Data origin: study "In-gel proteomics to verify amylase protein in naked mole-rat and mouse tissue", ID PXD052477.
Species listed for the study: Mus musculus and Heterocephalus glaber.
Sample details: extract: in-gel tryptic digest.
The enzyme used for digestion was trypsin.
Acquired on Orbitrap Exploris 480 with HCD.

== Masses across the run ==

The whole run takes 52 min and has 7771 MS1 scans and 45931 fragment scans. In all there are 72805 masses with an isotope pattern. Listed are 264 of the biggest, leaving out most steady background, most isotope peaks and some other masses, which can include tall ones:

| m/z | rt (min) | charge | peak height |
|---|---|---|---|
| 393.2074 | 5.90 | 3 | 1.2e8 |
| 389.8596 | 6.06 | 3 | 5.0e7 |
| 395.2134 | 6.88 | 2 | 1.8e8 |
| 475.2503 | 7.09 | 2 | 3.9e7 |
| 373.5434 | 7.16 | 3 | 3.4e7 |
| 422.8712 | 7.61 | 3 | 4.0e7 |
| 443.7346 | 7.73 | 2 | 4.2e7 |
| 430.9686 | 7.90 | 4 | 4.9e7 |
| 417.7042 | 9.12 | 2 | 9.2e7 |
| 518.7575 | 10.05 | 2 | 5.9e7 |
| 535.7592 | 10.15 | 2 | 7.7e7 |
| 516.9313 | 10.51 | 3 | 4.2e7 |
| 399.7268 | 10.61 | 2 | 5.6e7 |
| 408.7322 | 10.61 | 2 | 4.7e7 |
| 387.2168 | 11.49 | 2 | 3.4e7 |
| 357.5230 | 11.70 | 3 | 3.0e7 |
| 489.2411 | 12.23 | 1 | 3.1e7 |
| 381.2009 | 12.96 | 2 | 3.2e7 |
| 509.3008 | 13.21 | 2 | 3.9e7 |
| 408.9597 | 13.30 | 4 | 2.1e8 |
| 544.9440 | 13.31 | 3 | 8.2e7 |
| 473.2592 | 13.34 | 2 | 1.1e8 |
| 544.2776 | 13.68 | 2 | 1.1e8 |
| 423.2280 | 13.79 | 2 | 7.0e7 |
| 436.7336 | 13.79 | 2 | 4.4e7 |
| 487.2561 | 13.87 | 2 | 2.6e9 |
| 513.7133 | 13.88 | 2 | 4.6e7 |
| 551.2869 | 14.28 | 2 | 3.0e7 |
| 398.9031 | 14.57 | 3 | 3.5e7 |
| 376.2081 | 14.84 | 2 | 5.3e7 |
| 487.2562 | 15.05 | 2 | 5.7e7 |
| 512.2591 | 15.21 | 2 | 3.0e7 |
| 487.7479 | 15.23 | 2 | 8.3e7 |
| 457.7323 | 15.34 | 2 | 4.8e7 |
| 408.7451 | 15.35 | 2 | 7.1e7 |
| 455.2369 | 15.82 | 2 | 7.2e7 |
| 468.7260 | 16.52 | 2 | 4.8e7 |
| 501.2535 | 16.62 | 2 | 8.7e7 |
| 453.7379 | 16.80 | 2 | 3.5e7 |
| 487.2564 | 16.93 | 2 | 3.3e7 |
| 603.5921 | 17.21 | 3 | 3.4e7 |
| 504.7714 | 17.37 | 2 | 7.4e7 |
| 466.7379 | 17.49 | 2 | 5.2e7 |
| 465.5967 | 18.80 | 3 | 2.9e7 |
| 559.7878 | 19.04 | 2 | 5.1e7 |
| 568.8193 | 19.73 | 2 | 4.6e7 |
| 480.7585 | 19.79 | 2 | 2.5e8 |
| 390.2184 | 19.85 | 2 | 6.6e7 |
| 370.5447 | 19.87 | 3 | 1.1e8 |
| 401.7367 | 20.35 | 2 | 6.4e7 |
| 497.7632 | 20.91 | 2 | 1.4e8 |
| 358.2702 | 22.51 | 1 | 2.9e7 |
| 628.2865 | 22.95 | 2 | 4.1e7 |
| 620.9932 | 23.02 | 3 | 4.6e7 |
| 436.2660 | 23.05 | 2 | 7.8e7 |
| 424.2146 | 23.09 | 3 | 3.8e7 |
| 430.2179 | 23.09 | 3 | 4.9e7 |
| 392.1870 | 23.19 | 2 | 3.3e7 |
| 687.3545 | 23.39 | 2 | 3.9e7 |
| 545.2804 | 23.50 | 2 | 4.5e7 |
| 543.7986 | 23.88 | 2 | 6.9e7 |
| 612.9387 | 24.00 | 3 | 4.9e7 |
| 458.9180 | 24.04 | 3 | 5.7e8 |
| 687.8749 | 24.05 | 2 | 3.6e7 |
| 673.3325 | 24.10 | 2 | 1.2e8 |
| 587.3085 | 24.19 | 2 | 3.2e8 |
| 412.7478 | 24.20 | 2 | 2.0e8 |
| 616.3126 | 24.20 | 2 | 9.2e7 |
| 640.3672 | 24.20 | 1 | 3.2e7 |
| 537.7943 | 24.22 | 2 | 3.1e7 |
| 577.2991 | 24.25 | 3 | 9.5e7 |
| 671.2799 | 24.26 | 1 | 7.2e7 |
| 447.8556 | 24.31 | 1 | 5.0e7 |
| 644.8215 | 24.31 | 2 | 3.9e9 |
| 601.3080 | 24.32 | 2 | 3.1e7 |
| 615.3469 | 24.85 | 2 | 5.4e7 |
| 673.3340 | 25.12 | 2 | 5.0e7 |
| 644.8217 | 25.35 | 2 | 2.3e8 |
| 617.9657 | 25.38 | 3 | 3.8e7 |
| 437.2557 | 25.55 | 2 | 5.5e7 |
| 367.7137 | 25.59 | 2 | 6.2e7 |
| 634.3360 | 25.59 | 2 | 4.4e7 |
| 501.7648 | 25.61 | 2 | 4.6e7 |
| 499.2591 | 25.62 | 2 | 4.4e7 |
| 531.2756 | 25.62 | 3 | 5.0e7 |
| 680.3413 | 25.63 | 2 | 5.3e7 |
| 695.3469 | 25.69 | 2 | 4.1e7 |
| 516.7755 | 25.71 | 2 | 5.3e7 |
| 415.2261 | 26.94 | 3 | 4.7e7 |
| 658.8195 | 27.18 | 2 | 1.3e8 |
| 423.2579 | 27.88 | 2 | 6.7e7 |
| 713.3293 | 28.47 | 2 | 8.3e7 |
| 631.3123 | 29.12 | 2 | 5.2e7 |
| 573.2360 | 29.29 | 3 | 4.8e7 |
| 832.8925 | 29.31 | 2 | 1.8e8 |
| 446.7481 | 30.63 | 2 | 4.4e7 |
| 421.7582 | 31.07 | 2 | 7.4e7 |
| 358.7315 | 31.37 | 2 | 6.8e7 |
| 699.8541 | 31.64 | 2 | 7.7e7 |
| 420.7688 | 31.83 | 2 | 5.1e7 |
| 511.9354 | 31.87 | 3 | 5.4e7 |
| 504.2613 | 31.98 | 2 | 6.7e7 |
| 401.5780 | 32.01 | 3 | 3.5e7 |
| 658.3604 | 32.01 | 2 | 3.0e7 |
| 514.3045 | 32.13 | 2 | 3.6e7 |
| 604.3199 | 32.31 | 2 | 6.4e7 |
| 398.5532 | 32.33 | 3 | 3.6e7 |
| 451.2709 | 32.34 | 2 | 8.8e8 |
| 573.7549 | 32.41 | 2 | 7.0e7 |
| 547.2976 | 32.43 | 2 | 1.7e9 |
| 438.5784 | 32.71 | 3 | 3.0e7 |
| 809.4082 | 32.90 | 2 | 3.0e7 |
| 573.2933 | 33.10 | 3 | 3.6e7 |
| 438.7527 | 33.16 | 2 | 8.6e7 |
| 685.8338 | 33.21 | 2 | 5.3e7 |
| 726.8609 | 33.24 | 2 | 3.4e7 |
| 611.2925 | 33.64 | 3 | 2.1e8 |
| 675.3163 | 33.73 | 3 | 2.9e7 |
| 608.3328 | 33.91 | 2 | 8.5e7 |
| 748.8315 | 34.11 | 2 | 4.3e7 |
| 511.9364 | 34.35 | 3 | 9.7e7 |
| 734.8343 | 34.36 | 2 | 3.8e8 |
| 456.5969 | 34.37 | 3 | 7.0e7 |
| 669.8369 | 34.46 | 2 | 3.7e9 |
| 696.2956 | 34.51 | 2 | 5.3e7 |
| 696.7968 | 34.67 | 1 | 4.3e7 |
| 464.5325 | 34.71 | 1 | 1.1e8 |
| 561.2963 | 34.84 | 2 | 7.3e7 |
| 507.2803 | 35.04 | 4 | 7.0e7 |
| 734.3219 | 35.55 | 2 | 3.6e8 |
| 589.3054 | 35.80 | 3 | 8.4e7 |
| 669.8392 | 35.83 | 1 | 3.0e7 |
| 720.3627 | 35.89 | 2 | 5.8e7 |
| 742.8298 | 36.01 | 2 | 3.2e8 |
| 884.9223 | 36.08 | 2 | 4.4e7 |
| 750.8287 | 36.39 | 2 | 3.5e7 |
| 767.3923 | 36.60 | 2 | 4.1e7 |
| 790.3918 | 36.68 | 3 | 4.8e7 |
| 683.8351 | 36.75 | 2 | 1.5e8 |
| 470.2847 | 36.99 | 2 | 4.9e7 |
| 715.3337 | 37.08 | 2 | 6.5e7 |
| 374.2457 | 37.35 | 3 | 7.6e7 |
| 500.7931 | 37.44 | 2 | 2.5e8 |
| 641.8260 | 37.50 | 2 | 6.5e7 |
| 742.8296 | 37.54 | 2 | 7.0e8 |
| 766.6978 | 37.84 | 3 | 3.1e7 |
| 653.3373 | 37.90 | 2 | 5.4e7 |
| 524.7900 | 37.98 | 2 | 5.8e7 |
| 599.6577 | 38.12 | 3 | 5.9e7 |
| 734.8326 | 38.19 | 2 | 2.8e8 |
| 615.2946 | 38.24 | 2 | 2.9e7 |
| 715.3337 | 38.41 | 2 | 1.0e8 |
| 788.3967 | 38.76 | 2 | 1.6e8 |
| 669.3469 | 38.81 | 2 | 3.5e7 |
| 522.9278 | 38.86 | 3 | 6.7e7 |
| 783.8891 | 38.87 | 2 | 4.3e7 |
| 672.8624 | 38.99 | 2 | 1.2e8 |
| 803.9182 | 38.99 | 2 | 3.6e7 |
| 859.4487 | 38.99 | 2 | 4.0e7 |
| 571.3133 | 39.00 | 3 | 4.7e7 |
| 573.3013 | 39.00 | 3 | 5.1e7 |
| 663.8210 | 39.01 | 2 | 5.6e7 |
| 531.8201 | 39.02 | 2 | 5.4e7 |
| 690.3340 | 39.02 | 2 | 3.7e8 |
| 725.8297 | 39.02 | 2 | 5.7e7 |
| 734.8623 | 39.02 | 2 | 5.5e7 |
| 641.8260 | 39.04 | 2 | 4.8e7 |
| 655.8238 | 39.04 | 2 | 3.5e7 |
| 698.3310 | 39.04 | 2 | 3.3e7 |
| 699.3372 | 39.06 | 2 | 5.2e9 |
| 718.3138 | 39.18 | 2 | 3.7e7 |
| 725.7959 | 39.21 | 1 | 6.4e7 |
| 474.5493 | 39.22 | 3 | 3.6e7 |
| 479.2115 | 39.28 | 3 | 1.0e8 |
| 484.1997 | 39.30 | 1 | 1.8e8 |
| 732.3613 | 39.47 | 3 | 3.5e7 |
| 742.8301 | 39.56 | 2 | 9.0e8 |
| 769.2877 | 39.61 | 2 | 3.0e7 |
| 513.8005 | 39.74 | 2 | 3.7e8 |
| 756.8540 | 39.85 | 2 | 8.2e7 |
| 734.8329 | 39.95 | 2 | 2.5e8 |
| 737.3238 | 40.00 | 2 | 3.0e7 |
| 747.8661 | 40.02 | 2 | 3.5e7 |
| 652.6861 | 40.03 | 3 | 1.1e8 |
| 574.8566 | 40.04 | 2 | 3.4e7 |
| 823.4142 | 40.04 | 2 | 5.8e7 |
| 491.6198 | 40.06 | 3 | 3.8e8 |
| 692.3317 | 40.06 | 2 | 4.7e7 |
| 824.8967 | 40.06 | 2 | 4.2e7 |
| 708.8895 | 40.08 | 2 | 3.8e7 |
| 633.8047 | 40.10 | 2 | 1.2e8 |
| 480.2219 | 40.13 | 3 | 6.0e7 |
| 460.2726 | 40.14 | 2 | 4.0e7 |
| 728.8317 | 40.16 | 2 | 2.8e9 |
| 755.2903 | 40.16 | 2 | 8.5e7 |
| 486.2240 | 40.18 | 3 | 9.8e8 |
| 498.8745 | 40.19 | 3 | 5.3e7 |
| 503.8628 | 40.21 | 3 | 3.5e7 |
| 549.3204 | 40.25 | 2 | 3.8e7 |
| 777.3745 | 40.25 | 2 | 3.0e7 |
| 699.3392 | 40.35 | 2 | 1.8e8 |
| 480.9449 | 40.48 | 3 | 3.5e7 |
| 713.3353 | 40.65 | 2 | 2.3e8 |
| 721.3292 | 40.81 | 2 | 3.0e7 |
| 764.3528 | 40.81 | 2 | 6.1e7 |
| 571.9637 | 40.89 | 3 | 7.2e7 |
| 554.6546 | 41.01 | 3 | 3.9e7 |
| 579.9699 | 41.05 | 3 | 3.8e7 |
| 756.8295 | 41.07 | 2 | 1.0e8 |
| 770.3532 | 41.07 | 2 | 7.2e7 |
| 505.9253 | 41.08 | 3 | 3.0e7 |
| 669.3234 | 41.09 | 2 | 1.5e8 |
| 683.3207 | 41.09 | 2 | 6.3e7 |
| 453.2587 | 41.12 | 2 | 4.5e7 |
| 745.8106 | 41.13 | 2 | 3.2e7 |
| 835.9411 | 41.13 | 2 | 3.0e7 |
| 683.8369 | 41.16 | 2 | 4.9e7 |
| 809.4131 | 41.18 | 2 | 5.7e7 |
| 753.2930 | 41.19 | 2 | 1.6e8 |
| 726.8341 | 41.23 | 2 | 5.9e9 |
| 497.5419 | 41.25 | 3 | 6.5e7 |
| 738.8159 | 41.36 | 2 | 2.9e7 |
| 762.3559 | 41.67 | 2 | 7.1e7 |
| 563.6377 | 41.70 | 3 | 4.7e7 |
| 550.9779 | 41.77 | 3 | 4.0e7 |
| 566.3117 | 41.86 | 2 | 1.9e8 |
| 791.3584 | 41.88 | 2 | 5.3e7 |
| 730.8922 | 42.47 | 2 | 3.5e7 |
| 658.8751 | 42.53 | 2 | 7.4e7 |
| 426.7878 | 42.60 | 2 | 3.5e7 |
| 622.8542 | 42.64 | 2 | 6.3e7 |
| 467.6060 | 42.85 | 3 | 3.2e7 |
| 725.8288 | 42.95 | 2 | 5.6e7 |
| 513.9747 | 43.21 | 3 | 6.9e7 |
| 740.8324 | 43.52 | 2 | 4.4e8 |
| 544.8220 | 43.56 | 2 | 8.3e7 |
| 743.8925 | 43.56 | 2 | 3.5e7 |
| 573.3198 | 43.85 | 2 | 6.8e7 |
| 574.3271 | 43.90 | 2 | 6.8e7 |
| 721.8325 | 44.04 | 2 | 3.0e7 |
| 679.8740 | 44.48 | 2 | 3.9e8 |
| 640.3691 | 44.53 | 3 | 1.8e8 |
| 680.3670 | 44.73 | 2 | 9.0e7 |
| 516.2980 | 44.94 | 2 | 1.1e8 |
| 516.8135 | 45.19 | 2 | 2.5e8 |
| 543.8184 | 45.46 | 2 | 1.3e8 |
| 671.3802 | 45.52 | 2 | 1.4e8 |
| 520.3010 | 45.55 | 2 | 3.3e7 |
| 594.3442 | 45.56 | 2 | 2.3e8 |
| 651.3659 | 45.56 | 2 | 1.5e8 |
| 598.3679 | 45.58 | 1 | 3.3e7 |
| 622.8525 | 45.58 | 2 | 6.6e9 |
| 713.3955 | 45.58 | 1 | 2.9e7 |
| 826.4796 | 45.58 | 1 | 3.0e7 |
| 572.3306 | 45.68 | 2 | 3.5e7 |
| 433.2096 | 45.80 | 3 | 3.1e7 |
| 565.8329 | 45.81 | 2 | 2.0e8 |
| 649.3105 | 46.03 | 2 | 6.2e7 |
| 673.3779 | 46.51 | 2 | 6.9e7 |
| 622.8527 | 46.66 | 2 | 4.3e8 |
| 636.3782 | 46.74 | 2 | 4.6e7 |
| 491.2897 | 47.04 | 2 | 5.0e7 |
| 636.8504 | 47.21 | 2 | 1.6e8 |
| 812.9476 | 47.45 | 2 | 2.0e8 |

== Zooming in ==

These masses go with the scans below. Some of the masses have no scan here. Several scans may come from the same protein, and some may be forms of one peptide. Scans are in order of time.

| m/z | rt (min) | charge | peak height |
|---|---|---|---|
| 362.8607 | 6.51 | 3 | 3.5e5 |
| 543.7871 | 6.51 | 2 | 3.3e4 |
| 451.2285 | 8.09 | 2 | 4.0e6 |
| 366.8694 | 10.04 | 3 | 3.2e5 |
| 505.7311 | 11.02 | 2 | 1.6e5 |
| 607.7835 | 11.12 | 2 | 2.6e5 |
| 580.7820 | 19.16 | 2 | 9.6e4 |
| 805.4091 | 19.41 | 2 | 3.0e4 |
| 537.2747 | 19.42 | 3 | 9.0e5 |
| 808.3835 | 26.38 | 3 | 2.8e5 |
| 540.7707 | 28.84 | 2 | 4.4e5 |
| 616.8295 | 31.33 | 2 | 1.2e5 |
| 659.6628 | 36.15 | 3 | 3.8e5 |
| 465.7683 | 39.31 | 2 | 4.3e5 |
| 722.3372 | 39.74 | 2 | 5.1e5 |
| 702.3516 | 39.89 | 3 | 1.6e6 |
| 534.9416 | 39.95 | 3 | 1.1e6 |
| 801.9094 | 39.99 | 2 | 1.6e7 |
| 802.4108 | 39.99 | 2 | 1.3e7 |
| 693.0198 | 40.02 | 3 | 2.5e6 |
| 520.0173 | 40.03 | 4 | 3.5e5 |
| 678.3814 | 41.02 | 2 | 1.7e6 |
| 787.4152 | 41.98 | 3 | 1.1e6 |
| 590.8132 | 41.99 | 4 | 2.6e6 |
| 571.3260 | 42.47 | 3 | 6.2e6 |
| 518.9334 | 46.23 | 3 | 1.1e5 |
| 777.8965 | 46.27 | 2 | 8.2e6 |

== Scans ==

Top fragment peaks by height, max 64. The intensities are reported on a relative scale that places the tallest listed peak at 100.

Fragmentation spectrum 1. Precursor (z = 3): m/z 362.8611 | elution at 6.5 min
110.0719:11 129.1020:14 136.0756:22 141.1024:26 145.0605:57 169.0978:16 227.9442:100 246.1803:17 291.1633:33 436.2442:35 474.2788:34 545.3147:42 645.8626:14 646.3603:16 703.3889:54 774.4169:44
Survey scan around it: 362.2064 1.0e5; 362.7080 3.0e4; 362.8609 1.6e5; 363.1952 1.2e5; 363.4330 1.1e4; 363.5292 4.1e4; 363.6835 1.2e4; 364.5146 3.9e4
Peak identities: y1-H2O 129.1020, AP-CO internal 141.1024, b2 145.0605, AP internal 169.0978, y10³⁺ 291.1633, y10²⁺ 436.2442, y5 474.2788, y6 545.3147, y7 646.3603, y8 703.3889, y9 774.4169
Possible sequences:
1) SGAPAGTAGGRGK (very strong)

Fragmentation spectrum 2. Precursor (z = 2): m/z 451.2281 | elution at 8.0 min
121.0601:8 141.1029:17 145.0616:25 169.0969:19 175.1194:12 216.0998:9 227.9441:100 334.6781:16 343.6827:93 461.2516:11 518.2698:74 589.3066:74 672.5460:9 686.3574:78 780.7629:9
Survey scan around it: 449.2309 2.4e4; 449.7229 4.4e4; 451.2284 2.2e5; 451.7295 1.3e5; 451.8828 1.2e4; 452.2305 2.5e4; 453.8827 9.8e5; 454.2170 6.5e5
Against scan 1, the neutral mass is about 185.12 Da lighter. Recurring here: that scan's b2. Shifted by that mass, divided by the ion's charge: scan 1's y7 to 461.2516 (y5 here), y8 to 518.2698 (y6 here), y9 to 589.3066 (y7 here), y10²⁺ to 343.6827 (y8²⁺ here).
Peak identities: AP-CO internal 141.1029, b2 145.0616, AP internal 169.0969, y1 175.1194, b3 216.0998, y8-H2O²⁺ 334.6781, y8²⁺ 343.6827, y5 461.2516, y6 518.2698, y7 589.3066, y8 686.3574
Possible sequences:
1) SGAPAGTAGGR (very strong)

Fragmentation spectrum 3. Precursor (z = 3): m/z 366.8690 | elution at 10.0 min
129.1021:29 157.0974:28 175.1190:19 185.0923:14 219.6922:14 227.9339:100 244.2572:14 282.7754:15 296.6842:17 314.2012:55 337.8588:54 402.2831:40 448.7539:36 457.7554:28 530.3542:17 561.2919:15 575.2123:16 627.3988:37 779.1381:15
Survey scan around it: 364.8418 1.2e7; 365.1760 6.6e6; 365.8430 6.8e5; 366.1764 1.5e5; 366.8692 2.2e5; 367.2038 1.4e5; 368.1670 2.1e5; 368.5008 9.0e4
Peak identities: a2 157.0974, y1 175.1190, b2 185.0923, y5²⁺ 314.2012, y9³⁺ 337.8588, y3 402.2831, y8-H2O²⁺ 448.7539, y8²⁺ 457.7554, y5 627.3988
Possible sequences:
1) SPEGTPQKVR (strong)

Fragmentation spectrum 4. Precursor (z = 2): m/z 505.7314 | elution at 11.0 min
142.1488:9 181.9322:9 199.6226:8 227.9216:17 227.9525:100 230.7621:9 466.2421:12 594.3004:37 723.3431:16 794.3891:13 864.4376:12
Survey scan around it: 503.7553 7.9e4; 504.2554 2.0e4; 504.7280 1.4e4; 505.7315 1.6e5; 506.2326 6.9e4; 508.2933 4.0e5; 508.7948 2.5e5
Peak identities: y3 466.2421, y5 594.3004, y6 723.3431, y7 794.3891
Possible sequences:
1) ESAEGAYQR (very strong)

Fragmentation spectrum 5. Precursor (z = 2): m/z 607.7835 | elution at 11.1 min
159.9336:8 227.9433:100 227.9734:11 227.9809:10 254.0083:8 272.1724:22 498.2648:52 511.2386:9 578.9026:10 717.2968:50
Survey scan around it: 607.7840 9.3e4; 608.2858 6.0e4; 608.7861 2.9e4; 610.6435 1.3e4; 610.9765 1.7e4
Peak identities: y2 272.1724, y4 498.2648, b6 717.2968
Possible sequences:
1) RC[Carbamidomethyl]TPSDPEPR (weak)

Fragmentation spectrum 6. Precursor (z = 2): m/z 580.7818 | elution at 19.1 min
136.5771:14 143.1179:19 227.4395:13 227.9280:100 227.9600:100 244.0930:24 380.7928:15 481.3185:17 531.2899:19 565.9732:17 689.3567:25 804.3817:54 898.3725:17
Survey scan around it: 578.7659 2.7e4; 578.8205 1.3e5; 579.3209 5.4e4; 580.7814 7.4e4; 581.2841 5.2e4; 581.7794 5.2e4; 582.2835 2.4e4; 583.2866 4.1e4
Peak identities: b3 244.0930, y5 531.2899, y7 689.3567, y8 804.3817
Possible sequences:
1) DAGIDSASTAPR (strong)

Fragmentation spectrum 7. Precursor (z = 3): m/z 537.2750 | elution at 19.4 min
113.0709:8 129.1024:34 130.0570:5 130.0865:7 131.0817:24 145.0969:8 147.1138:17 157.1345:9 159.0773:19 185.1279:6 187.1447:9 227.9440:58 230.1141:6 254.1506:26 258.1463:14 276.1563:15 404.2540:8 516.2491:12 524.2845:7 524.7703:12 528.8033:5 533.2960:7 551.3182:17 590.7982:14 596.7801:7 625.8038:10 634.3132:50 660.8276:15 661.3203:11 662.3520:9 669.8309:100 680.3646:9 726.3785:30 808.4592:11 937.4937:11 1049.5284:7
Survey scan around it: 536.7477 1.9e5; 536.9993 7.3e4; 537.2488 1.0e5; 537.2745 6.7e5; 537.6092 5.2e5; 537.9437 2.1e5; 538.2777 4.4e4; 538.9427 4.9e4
Peak identities: y1-H2O 129.1024, y1-NH3 130.0865, a2 131.0817, y1 147.1138, LA-CO internal 157.1345, b2 159.0773, LA internal 185.1279, b3-H2O 254.1506, y2-H2O 258.1463, y2 276.1563, y3 404.2540, y8-H2O²⁺ 524.2845, y8-NH3²⁺ 524.7703, y4 551.3182, y9²⁺ 590.7982, y10-NH3²⁺ 625.8038, y10²⁺ 634.3132, y11-H2O²⁺ 660.8276, y11-NH3²⁺ 661.3203, y5-H2O 662.3520, y11²⁺ 669.8309, y5 680.3646, y12²⁺ 726.3785, y6 808.4592, y7 937.4937
Possible sequences:
1) GTLASDQEKEFKEK (very strong)

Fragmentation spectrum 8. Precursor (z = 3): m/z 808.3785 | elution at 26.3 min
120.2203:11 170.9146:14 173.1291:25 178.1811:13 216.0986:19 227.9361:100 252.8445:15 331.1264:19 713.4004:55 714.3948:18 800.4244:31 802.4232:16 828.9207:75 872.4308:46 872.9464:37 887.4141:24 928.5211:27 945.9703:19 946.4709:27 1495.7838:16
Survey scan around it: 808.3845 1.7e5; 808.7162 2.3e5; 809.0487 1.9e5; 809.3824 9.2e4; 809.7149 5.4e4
Peak identities: b2 216.0986, b3 331.1264, y7 713.4004, y8 800.4244, y16²⁺ 828.9207, y17²⁺ 872.4308, y9 928.5211, y18²⁺ 945.9703, y18²⁺ iso1 946.4709
Possible sequences:
1) SQDTTFSPSSEQAEKSPGPTVSR (strong)

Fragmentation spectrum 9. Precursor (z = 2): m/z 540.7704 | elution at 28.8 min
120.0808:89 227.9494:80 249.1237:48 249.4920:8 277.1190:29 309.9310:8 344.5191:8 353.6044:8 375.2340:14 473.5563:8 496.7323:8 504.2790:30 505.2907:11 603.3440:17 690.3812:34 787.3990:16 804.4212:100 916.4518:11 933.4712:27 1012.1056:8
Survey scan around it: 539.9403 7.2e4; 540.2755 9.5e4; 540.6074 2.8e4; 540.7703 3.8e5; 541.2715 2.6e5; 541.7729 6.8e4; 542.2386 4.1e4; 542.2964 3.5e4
Peak identities: immonium F 120.0808, a2 249.1237, b2 277.1190, y3 375.2340, y4 504.2790, y5 603.3440, y6 690.3812, y7-NH3 787.3990, y7 804.4212, y8-NH3 916.4518, y8 933.4712
Possible sequences:
1) FENSVESLR (very strong)

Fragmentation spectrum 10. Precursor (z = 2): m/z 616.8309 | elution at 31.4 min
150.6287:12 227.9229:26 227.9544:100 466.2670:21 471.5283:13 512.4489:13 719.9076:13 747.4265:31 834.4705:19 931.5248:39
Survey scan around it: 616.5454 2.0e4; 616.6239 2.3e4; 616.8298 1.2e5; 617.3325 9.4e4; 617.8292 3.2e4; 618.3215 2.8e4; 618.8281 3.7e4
Peak identities: y9²⁺ 466.2670, y7 747.4265, y8 834.4705, y9 931.5248
Possible sequences:
1) EATPSSTLTGIR (strong)

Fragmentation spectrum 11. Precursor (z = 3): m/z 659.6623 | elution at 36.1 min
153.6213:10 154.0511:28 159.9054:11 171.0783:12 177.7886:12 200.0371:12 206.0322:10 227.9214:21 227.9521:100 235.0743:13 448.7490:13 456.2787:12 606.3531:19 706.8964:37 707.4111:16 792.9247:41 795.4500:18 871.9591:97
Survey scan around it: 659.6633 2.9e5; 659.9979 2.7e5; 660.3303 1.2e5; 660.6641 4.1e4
Peak identities: b2-CH4SO 171.0783, b2 235.0743, y8²⁺ 456.2787, y13²⁺ 706.8964, y15²⁺ 792.9247, y7-NH3 795.4500, y17²⁺ 871.9591
Possible sequences:
1) SM[Oxidation]GTGDTTGLEVPSSPLRR (weak)

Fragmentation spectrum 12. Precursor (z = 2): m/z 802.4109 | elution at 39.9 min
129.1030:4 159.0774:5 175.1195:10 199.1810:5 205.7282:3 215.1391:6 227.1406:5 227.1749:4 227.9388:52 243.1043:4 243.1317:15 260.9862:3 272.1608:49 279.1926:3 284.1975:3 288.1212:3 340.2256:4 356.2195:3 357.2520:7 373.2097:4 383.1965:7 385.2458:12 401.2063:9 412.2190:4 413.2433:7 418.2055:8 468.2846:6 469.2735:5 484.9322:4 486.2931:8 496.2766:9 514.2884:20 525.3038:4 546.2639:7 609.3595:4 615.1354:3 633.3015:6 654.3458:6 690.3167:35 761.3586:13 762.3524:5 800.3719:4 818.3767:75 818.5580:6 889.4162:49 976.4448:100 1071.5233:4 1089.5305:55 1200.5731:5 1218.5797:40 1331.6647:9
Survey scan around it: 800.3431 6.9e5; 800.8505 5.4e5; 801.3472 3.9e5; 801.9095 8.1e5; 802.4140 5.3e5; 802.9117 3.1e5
Peak identities: b2 159.0774, y1 175.1195, LL-CO internal 199.1810, LL internal 227.1749, b3 272.1608, GLL internal 284.1975, LLE internal 356.2195, a4 357.2520, b4 385.2458, ELSA internal 401.2063, GLLE internal 413.2433, y4 418.2055, a5 486.2931, b5-H2O 496.2766, b5 514.2884, y6 546.2639, b6-H2O 609.3595, y7 633.3015, y8 690.3167, y9 761.3586, y10-H2O 800.3719, y10 818.3767, y11 889.4162, y12 976.4448, y13-H2O 1071.5233, y13 1089.5305, y14-H2O 1200.5731, y14 1218.5797, y15 1331.6647
Possible sequences:
1) TGLLELSAGAGSGAGGER as its M+1 isotope (very strong)

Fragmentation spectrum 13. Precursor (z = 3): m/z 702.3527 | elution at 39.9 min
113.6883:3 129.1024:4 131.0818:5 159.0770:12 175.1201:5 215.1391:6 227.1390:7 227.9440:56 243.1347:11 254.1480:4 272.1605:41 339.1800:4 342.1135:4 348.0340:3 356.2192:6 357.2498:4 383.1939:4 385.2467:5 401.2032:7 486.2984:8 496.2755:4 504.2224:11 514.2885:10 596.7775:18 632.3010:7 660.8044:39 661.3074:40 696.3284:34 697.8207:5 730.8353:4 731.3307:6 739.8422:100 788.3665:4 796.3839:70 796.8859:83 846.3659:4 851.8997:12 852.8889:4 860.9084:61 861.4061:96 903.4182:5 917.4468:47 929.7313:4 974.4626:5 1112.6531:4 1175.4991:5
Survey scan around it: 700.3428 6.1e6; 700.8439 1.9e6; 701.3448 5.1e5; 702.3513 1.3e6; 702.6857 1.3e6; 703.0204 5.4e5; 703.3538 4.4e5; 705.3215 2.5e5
Peak identities: a2 131.0818, b2 159.0770, y1 175.1201, LE-CO internal 215.1391, LE internal 243.1347, b3-H2O 254.1480, b3 272.1605, y4²⁺ 339.1800, LLE internal 356.2192, a4 357.2498, b4 385.2467, ELSA internal 401.2032, b5-H2O 496.2755, y3-NH3 504.2224, b5 514.2885, y11²⁺ 596.7775, y12²⁺ 632.3010, y13²⁺ 660.8044, y13²⁺ iso1 661.3074, y14²⁺ 696.3284, y15-H2O²⁺ 730.8353, y15-NH3²⁺ 731.3307, y15²⁺ 739.8422, y16²⁺ 796.3839, y16²⁺ iso1 796.8859, y17-H2O²⁺ 851.8997, y17²⁺ 860.9084, y17²⁺ iso1 861.4061, y7-NH3 903.4182, y18²⁺ 917.4468, y8-NH3 974.4626
Possible sequences:
1) TGLLELSAGAGSGAGGERW[Dioxidation]QR (strong)

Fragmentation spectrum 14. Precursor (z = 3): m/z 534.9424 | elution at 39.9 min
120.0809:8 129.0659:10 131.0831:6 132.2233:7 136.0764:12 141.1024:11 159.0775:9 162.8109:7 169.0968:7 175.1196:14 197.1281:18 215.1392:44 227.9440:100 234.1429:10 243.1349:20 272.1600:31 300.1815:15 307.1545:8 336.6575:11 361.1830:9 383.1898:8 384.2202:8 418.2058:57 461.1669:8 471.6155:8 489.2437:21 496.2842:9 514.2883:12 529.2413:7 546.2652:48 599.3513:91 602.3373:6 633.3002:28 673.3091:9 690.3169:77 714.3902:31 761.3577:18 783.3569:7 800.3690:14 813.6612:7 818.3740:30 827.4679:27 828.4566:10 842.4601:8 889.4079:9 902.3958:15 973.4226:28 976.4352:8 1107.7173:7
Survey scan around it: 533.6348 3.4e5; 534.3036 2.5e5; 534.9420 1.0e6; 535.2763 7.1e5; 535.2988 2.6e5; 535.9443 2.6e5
Relative to scan 13, the neutral mass is about 502.23 Da lighter. Shared peaks include scan 13's b2, b3, b5 and y1.
Peak identities: AG internal 129.0659, a2 131.0831, b2 159.0775, y1 175.1196, LE-CO internal 215.1392, LE internal 243.1349, b3 272.1600, y8-H2O²⁺ 336.6575, y3 361.1830, y4 418.2058, y5 489.2437, b5-H2O 496.2842, b5 514.2883, y6-NH3 529.2413, y6 546.2652, y7 633.3002, y8 690.3169, b7 714.3902, y9 761.3577, y10-H2O 800.3690, y10 818.3740, b9 842.4601, y11 889.4079, y12 976.4352
Possible sequences:
1) TGLLELSAGAGSGAGGER (very strong)

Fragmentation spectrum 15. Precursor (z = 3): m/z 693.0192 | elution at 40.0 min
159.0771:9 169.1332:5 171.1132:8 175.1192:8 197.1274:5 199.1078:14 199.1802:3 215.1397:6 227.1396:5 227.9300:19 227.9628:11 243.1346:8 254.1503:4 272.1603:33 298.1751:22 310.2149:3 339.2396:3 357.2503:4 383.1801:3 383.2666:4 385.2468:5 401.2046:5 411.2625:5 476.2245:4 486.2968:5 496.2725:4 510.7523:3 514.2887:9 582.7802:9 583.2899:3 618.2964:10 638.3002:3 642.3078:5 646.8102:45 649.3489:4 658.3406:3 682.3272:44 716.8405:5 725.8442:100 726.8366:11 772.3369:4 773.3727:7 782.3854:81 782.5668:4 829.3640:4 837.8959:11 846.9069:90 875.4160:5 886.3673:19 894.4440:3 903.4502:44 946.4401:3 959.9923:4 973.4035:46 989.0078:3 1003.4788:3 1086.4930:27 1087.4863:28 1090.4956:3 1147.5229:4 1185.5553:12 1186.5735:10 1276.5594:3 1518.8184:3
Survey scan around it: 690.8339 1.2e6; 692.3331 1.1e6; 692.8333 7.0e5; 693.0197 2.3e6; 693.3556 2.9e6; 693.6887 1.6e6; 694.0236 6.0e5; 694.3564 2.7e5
Relative to scan 13, this peptide measures about 28.00 Da lighter. Recurring here: scan 13's b2, b3, b4, b5 and y1. Moved by the same mass, divided by the ion's charge: scan 13's y11²⁺ to 582.7802, y12²⁺ to 618.2964, y13²⁺ to 646.8102, y14²⁺ to 682.3272, y15²⁺ to 725.8442.
Peak identities: b2 159.0771, GL internal 171.1132, y1 175.1192, LE-CO internal 215.1397, LE internal 243.1346, b3-H2O 254.1503, b3 272.1603, a4 357.2503, b4 385.2468, ELSA internal 401.2046, y3-NH3 476.2245, a5 486.2968, b5-H2O 496.2725, y9²⁺ 510.7523, b5 514.2887, y11²⁺ 582.7802, y12²⁺ 618.2964, y13-NH3²⁺ 638.3002, y13²⁺ 646.8102, y4 649.3489, y14²⁺ 682.3272, y15-H2O²⁺ 716.8405, y15²⁺ 725.8442, y16²⁺ 782.3854, y17-H2O²⁺ 837.8959, y17²⁺ 846.9069, y7-NH3 875.4160, y18-H2O²⁺ 894.4440, y18²⁺ 903.4502, y19²⁺ 959.9923, y9-NH3 1003.4788, y10-NH3 1090.4956, y11-NH3 1147.5229
Possible sequences:
1) TGLLELSAGAGSGAGGERW[Trp->Kynurenin]QR (strong)

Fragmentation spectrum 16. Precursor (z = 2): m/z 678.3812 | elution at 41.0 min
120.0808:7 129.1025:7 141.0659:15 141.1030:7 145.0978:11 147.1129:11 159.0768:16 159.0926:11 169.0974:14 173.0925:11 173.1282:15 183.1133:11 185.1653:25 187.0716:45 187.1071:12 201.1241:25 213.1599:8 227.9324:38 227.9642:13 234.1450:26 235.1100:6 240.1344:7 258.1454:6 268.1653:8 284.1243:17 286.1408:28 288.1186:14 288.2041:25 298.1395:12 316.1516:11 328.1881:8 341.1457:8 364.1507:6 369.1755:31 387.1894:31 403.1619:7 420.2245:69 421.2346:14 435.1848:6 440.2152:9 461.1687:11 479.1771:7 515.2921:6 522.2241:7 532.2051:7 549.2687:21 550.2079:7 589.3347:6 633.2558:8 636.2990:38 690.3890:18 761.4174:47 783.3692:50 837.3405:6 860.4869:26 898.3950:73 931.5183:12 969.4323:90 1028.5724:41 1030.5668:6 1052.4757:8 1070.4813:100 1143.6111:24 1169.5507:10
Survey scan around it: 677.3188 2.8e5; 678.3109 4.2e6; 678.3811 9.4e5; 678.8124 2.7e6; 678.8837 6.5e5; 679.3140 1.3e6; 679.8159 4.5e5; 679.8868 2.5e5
Peak identities: a2 185.1653, b2 213.1599, y2 288.2041, b3 328.1881, y5 589.3347, y6 690.3890, y7 761.4174, y8 860.4869, y9 931.5183, y10 1028.5724, y11 1143.6111
Possible sequences:
1) VIDPAVATSVDLR (very strong)

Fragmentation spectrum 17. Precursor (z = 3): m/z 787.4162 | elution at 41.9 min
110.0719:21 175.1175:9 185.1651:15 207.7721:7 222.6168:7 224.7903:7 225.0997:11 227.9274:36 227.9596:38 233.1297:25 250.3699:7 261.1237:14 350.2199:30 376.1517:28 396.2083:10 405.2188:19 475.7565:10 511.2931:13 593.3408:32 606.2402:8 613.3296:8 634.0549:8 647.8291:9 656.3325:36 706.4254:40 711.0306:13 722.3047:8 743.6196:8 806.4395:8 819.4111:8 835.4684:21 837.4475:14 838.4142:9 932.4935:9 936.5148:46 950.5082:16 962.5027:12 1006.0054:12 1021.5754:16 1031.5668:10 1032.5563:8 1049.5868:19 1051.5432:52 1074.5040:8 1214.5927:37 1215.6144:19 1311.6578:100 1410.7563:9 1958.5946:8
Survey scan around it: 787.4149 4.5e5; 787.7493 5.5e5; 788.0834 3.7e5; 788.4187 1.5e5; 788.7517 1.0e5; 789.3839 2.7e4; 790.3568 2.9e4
Peak identities: immonium H 110.0719, y1 175.1175, a2 185.1651, HS internal 225.0997, PY-CO internal 233.1297, PY internal 261.1237, b3 350.2199, PYD internal 376.1517, b10²⁺ 475.7565, y5 593.3408, PYDTE internal 606.2402, y11²⁺ 656.3325, y6 706.4254, y7 835.4684, b10-H2O 932.4935, y8 936.5148, b10 950.5082, y18²⁺ 962.5027, y19²⁺ 1006.0054, a11 1021.5754, b11-H2O 1031.5668, b11-NH3 1032.5563, b11 1049.5868, y9 1051.5432, y10 1214.5927, y11 1311.6578
Possible sequences:
1) LVHSGPSKGSVPYDTELSFALR (very strong)

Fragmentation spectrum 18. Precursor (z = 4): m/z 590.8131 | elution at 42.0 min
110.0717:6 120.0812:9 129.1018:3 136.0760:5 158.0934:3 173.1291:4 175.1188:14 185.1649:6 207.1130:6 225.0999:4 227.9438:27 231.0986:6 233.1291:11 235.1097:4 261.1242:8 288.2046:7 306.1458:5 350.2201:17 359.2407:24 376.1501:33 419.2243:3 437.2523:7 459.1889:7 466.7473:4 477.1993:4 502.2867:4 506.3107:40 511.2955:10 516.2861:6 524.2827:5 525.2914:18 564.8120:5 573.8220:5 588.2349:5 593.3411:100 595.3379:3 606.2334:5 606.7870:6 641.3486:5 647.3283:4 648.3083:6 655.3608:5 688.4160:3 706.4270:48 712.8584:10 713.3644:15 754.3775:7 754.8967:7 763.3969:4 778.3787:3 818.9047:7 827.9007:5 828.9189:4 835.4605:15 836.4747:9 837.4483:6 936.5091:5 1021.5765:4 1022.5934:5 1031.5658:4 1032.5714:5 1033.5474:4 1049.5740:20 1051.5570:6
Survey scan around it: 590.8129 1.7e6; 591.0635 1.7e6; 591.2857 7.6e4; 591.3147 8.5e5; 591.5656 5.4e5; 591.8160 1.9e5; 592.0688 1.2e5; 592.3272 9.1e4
Same neutral mass as scan 17, at another charge and at about the same time. Shared peaks include that scan's b3, b11, y1, y5, y6, y7, y8 and y9.
Peak identities: immonium H 110.0717, immonium F 120.0812, immonium Y 136.0760, y1-NH3 158.0934, y1 175.1188, a2 185.1649, SF-CO internal 207.1130, HS internal 225.0999, TE internal 231.0986, PY-CO internal 233.1291, SF internal 235.1097, PY internal 261.1242, y2 288.2046, SFA internal 306.1458, b3 350.2201, y3 359.2407, PYD internal 376.1501, b4 437.2523, b10-H2O²⁺ 466.7473, PYDT internal 477.1993, y4 506.3107, b11-H2O²⁺ 516.2861, b11²⁺ 525.2914, b12-H2O²⁺ 564.8120, b12²⁺ 573.8220, y5 593.3411, y11-H2O²⁺ 647.3283, b13²⁺ 655.3608, y6-H2O 688.4160, y6 706.4270, b14²⁺ 712.8584, b14²⁺ iso1 713.3644, b15-H2O²⁺ 754.3775, b15²⁺ 763.3969, b16-H2O²⁺ 818.9047, b16²⁺ 827.9007, y7 835.4605, y8 936.5091, a11 1021.5765, b11-H2O 1031.5658, b11-H2O iso1 1032.5714, y9-H2O 1033.5474, b11 1049.5740, y9 1051.5570
Possible sequences:
1) LVHSGPSKGSVPYDTELSFALR (very strong)

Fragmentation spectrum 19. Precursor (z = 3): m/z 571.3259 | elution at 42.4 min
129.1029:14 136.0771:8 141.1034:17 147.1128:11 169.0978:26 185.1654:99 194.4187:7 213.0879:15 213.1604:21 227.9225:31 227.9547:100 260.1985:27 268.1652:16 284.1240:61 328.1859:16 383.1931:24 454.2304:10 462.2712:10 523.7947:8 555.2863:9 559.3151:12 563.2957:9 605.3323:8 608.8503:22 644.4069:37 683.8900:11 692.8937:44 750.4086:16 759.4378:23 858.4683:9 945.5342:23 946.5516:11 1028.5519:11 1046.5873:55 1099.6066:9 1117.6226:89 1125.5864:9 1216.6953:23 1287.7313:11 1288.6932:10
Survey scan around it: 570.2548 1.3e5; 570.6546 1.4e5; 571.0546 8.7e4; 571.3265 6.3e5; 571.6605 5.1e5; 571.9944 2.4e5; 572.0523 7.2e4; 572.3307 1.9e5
Relative to scan 16, the neutral mass is about 356.21 Da heavier. Recurring here: that scan's b2 and b3. Shifted by that mass: that scan's y2 to 644.4069 (y5 here), y5 to 945.5342 (y8 here), y6 to 1046.5873 (y9 here), y7 to 1117.6226 (y10 here), y8 to 1216.6953 (y11 here).
Peak identities: y1-H2O 129.1029, PA-CO internal 141.1034, y1 147.1128, PA internal 169.0978, a2 185.1654, DP internal 213.0879, b2 213.1604, y2 260.1985, PAV internal 268.1652, DPA internal 284.1240, b3 328.1859, DPAV internal 383.1931, y9²⁺ 523.7947, y10²⁺ 559.3151, y11²⁺ 608.8503, y5 644.4069, y13-H2O²⁺ 683.8900, y13²⁺ 692.8937, y14²⁺ 750.4086, y6 759.4378, y8 945.5342, y9 1046.5873, y10-H2O 1099.6066, y10 1117.6226, y11 1216.6953, y12 1287.7313
Possible sequences:
1) VIDPAVATSVDLRDIK (very strong)

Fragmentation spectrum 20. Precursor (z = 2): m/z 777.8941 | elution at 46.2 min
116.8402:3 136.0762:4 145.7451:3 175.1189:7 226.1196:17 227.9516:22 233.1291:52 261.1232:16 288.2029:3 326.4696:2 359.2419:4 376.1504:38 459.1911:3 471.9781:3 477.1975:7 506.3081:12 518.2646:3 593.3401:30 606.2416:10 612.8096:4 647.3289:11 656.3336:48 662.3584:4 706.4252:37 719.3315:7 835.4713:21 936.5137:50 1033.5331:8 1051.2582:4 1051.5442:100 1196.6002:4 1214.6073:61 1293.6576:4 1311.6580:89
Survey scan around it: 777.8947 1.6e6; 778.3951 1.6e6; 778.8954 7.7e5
Compared with scan 18, the neutral mass is about 805.45 Da lighter. The peaks in common include scan 18's y2, y3, y4, y5, y6, y7, y8 and y9.
Peak identities: immonium Y 136.0762, y1 175.1189, b3-H2O 226.1196, PY-CO internal 233.1291, PY internal 261.1232, y2 288.2029, y3 359.2419, PYD internal 376.1504, PYDT internal 477.1975, y4 506.3081, y5 593.3401, PYDTE internal 606.2416, y11-H2O²⁺ 647.3289, y11²⁺ 656.3336, y6 706.4252, y7 835.4713, y8 936.5137, y9-H2O 1033.5331, y9 1051.5442, y10-H2O 1196.6002, y10 1214.6073, y11-H2O 1293.6576, y11 1311.6580
Possible sequences:
1) GSVPYDTELSFALR (very strong)

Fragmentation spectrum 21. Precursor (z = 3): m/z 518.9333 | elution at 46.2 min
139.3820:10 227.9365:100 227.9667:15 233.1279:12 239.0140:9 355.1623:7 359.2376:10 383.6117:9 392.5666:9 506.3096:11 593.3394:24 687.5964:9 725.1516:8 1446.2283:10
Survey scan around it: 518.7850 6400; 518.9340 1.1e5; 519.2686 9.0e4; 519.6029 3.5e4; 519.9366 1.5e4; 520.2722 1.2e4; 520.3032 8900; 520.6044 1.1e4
Same neutral mass as scan 20, in a different charge state and at about the same time. Shared peaks include scan 20's y3, y4 and y5.
Peak identities: y3 359.2376, y4 506.3096, y5 593.3394
Possible sequences:
1) GSVPYDTELSFALR (weak)

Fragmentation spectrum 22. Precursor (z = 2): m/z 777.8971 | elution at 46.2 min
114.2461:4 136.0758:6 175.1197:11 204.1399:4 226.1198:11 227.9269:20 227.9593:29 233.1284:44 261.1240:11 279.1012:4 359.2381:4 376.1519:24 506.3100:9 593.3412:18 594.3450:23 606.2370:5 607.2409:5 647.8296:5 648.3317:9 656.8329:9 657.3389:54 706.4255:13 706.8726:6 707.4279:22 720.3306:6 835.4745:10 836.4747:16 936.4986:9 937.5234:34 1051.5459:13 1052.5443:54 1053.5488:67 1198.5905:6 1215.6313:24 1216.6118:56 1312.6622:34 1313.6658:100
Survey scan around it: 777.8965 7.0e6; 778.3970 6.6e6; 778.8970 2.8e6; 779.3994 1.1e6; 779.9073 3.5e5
The same precursor as scan 20 and at about the same time. The peaks in common include scan 20's y1, y3, y4, y5, y6, y7 and y9.
Peak identities: immonium Y 136.0758, y1 175.1197, b3-H2O 226.1198, y3 359.2381, y4 506.3100, y5 593.3412, y11-NH3²⁺ 647.8296, y6 706.4255, b7 720.3306, y7 835.4745, y9 1051.5459
Possible sequences:
1) GSVPYDTELSFALR (strong)

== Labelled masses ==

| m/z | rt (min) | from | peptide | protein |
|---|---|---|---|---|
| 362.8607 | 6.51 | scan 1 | SGAPAGTAGGRGK | CCT4 |
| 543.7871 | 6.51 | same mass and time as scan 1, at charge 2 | SGAPAGTAGGRGK | CCT4 |
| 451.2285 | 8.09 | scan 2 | SGAPAGTAGGR | CCT4 |
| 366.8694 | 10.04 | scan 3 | SPEGTPQKVR | ZC3HC1 |
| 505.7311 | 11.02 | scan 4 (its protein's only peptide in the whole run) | ESAEGAYQR | Apob (rests on one peptide) |
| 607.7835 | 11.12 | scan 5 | RC[Carbamidomethyl]TPSDPEPR (uncertain) | Snta1, if the peptide is right |
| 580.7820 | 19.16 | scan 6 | DAGIDSASTAPR | Oxr1 |
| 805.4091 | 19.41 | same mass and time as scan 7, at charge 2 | GTLASDQEKEFKEK | Lactb |
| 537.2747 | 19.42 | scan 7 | GTLASDQEKEFKEK | Lactb |
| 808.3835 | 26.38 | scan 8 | SQDTTFSPSSEQAEKSPGPTVSR | ZC3HC1 |
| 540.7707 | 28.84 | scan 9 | FENSVESLR | Lactb |
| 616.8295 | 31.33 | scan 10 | EATPSSTLTGIR | Oxr1 |
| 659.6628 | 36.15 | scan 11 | SM[Oxidation]GTGDTTGLEVPSSPLRR (uncertain) | ZC3HC1, if the peptide is right |
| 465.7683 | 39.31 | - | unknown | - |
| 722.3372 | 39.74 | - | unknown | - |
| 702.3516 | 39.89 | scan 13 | TGLLELSAGAGSGAGGERW[Dioxidation]QR | Snta1 |
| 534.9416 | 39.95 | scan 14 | TGLLELSAGAGSGAGGER | Snta1 |
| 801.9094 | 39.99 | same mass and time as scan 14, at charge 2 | TGLLELSAGAGSGAGGER | Snta1 |
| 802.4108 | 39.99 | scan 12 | TGLLELSAGAGSGAGGER as its M+1 isotope | Snta1 |
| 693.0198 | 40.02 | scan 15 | TGLLELSAGAGSGAGGERW[Trp->Kynurenin]QR | Snta1 |
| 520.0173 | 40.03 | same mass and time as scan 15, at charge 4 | TGLLELSAGAGSGAGGERW[Trp->Kynurenin]QR | Snta1 |
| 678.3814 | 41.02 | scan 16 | VIDPAVATSVDLR | CCT4 |
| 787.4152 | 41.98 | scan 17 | LVHSGPSKGSVPYDTELSFALR | Snta1 |
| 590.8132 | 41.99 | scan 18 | LVHSGPSKGSVPYDTELSFALR | Snta1 |
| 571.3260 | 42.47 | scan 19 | VIDPAVATSVDLRDIK | CCT4 |
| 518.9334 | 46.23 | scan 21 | GSVPYDTELSFALR (uncertain) | Snta1, if the peptide is right |
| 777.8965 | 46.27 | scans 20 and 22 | GSVPYDTELSFALR | Snta1 |

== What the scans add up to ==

- Scans 1, 2, 16 and 19: 4 peptides of T-complex protein 1 subunit delta (CCT4, A0A0P6IXA3, Heterocephalus glaber). These scans cover residues 9-21 and 194-209 of its 539 residues.
- Scans 3 and 8: 2 peptides of Nuclear-interacting partner of ALK (ZC3HC1, A0A0P6J5H7, Heterocephalus glaber). These scans cover residues 23-32 and 328-350 of its 501 residues. Scan 11 may belong here too.
- Scans 6 and 10: 2 peptides of Oxidation resistance protein 1 (Oxr1, A0AAX6PEN5, Heterocephalus glaber). These scans cover residues 184-195 and 318-329 of its 870 residues.
- Scans 7 and 9: 2 peptides of Serine beta-lactamase-like protein LACTB, mitochondrial (Lactb, A0AAX6PPA3, Heterocephalus glaber). These scans cover residues 245-258 and 304-312 of its 551 residues.
- Scans 12, 13, 14, 15, 17, 18, 20 and 22: 4 peptides of Alpha-1-syntrophin (Snta1, G5BPU9, Heterocephalus glaber). These scans cover residues 10-30 and 348-369 of its 505 residues. Scans 5 and 21 may belong here too.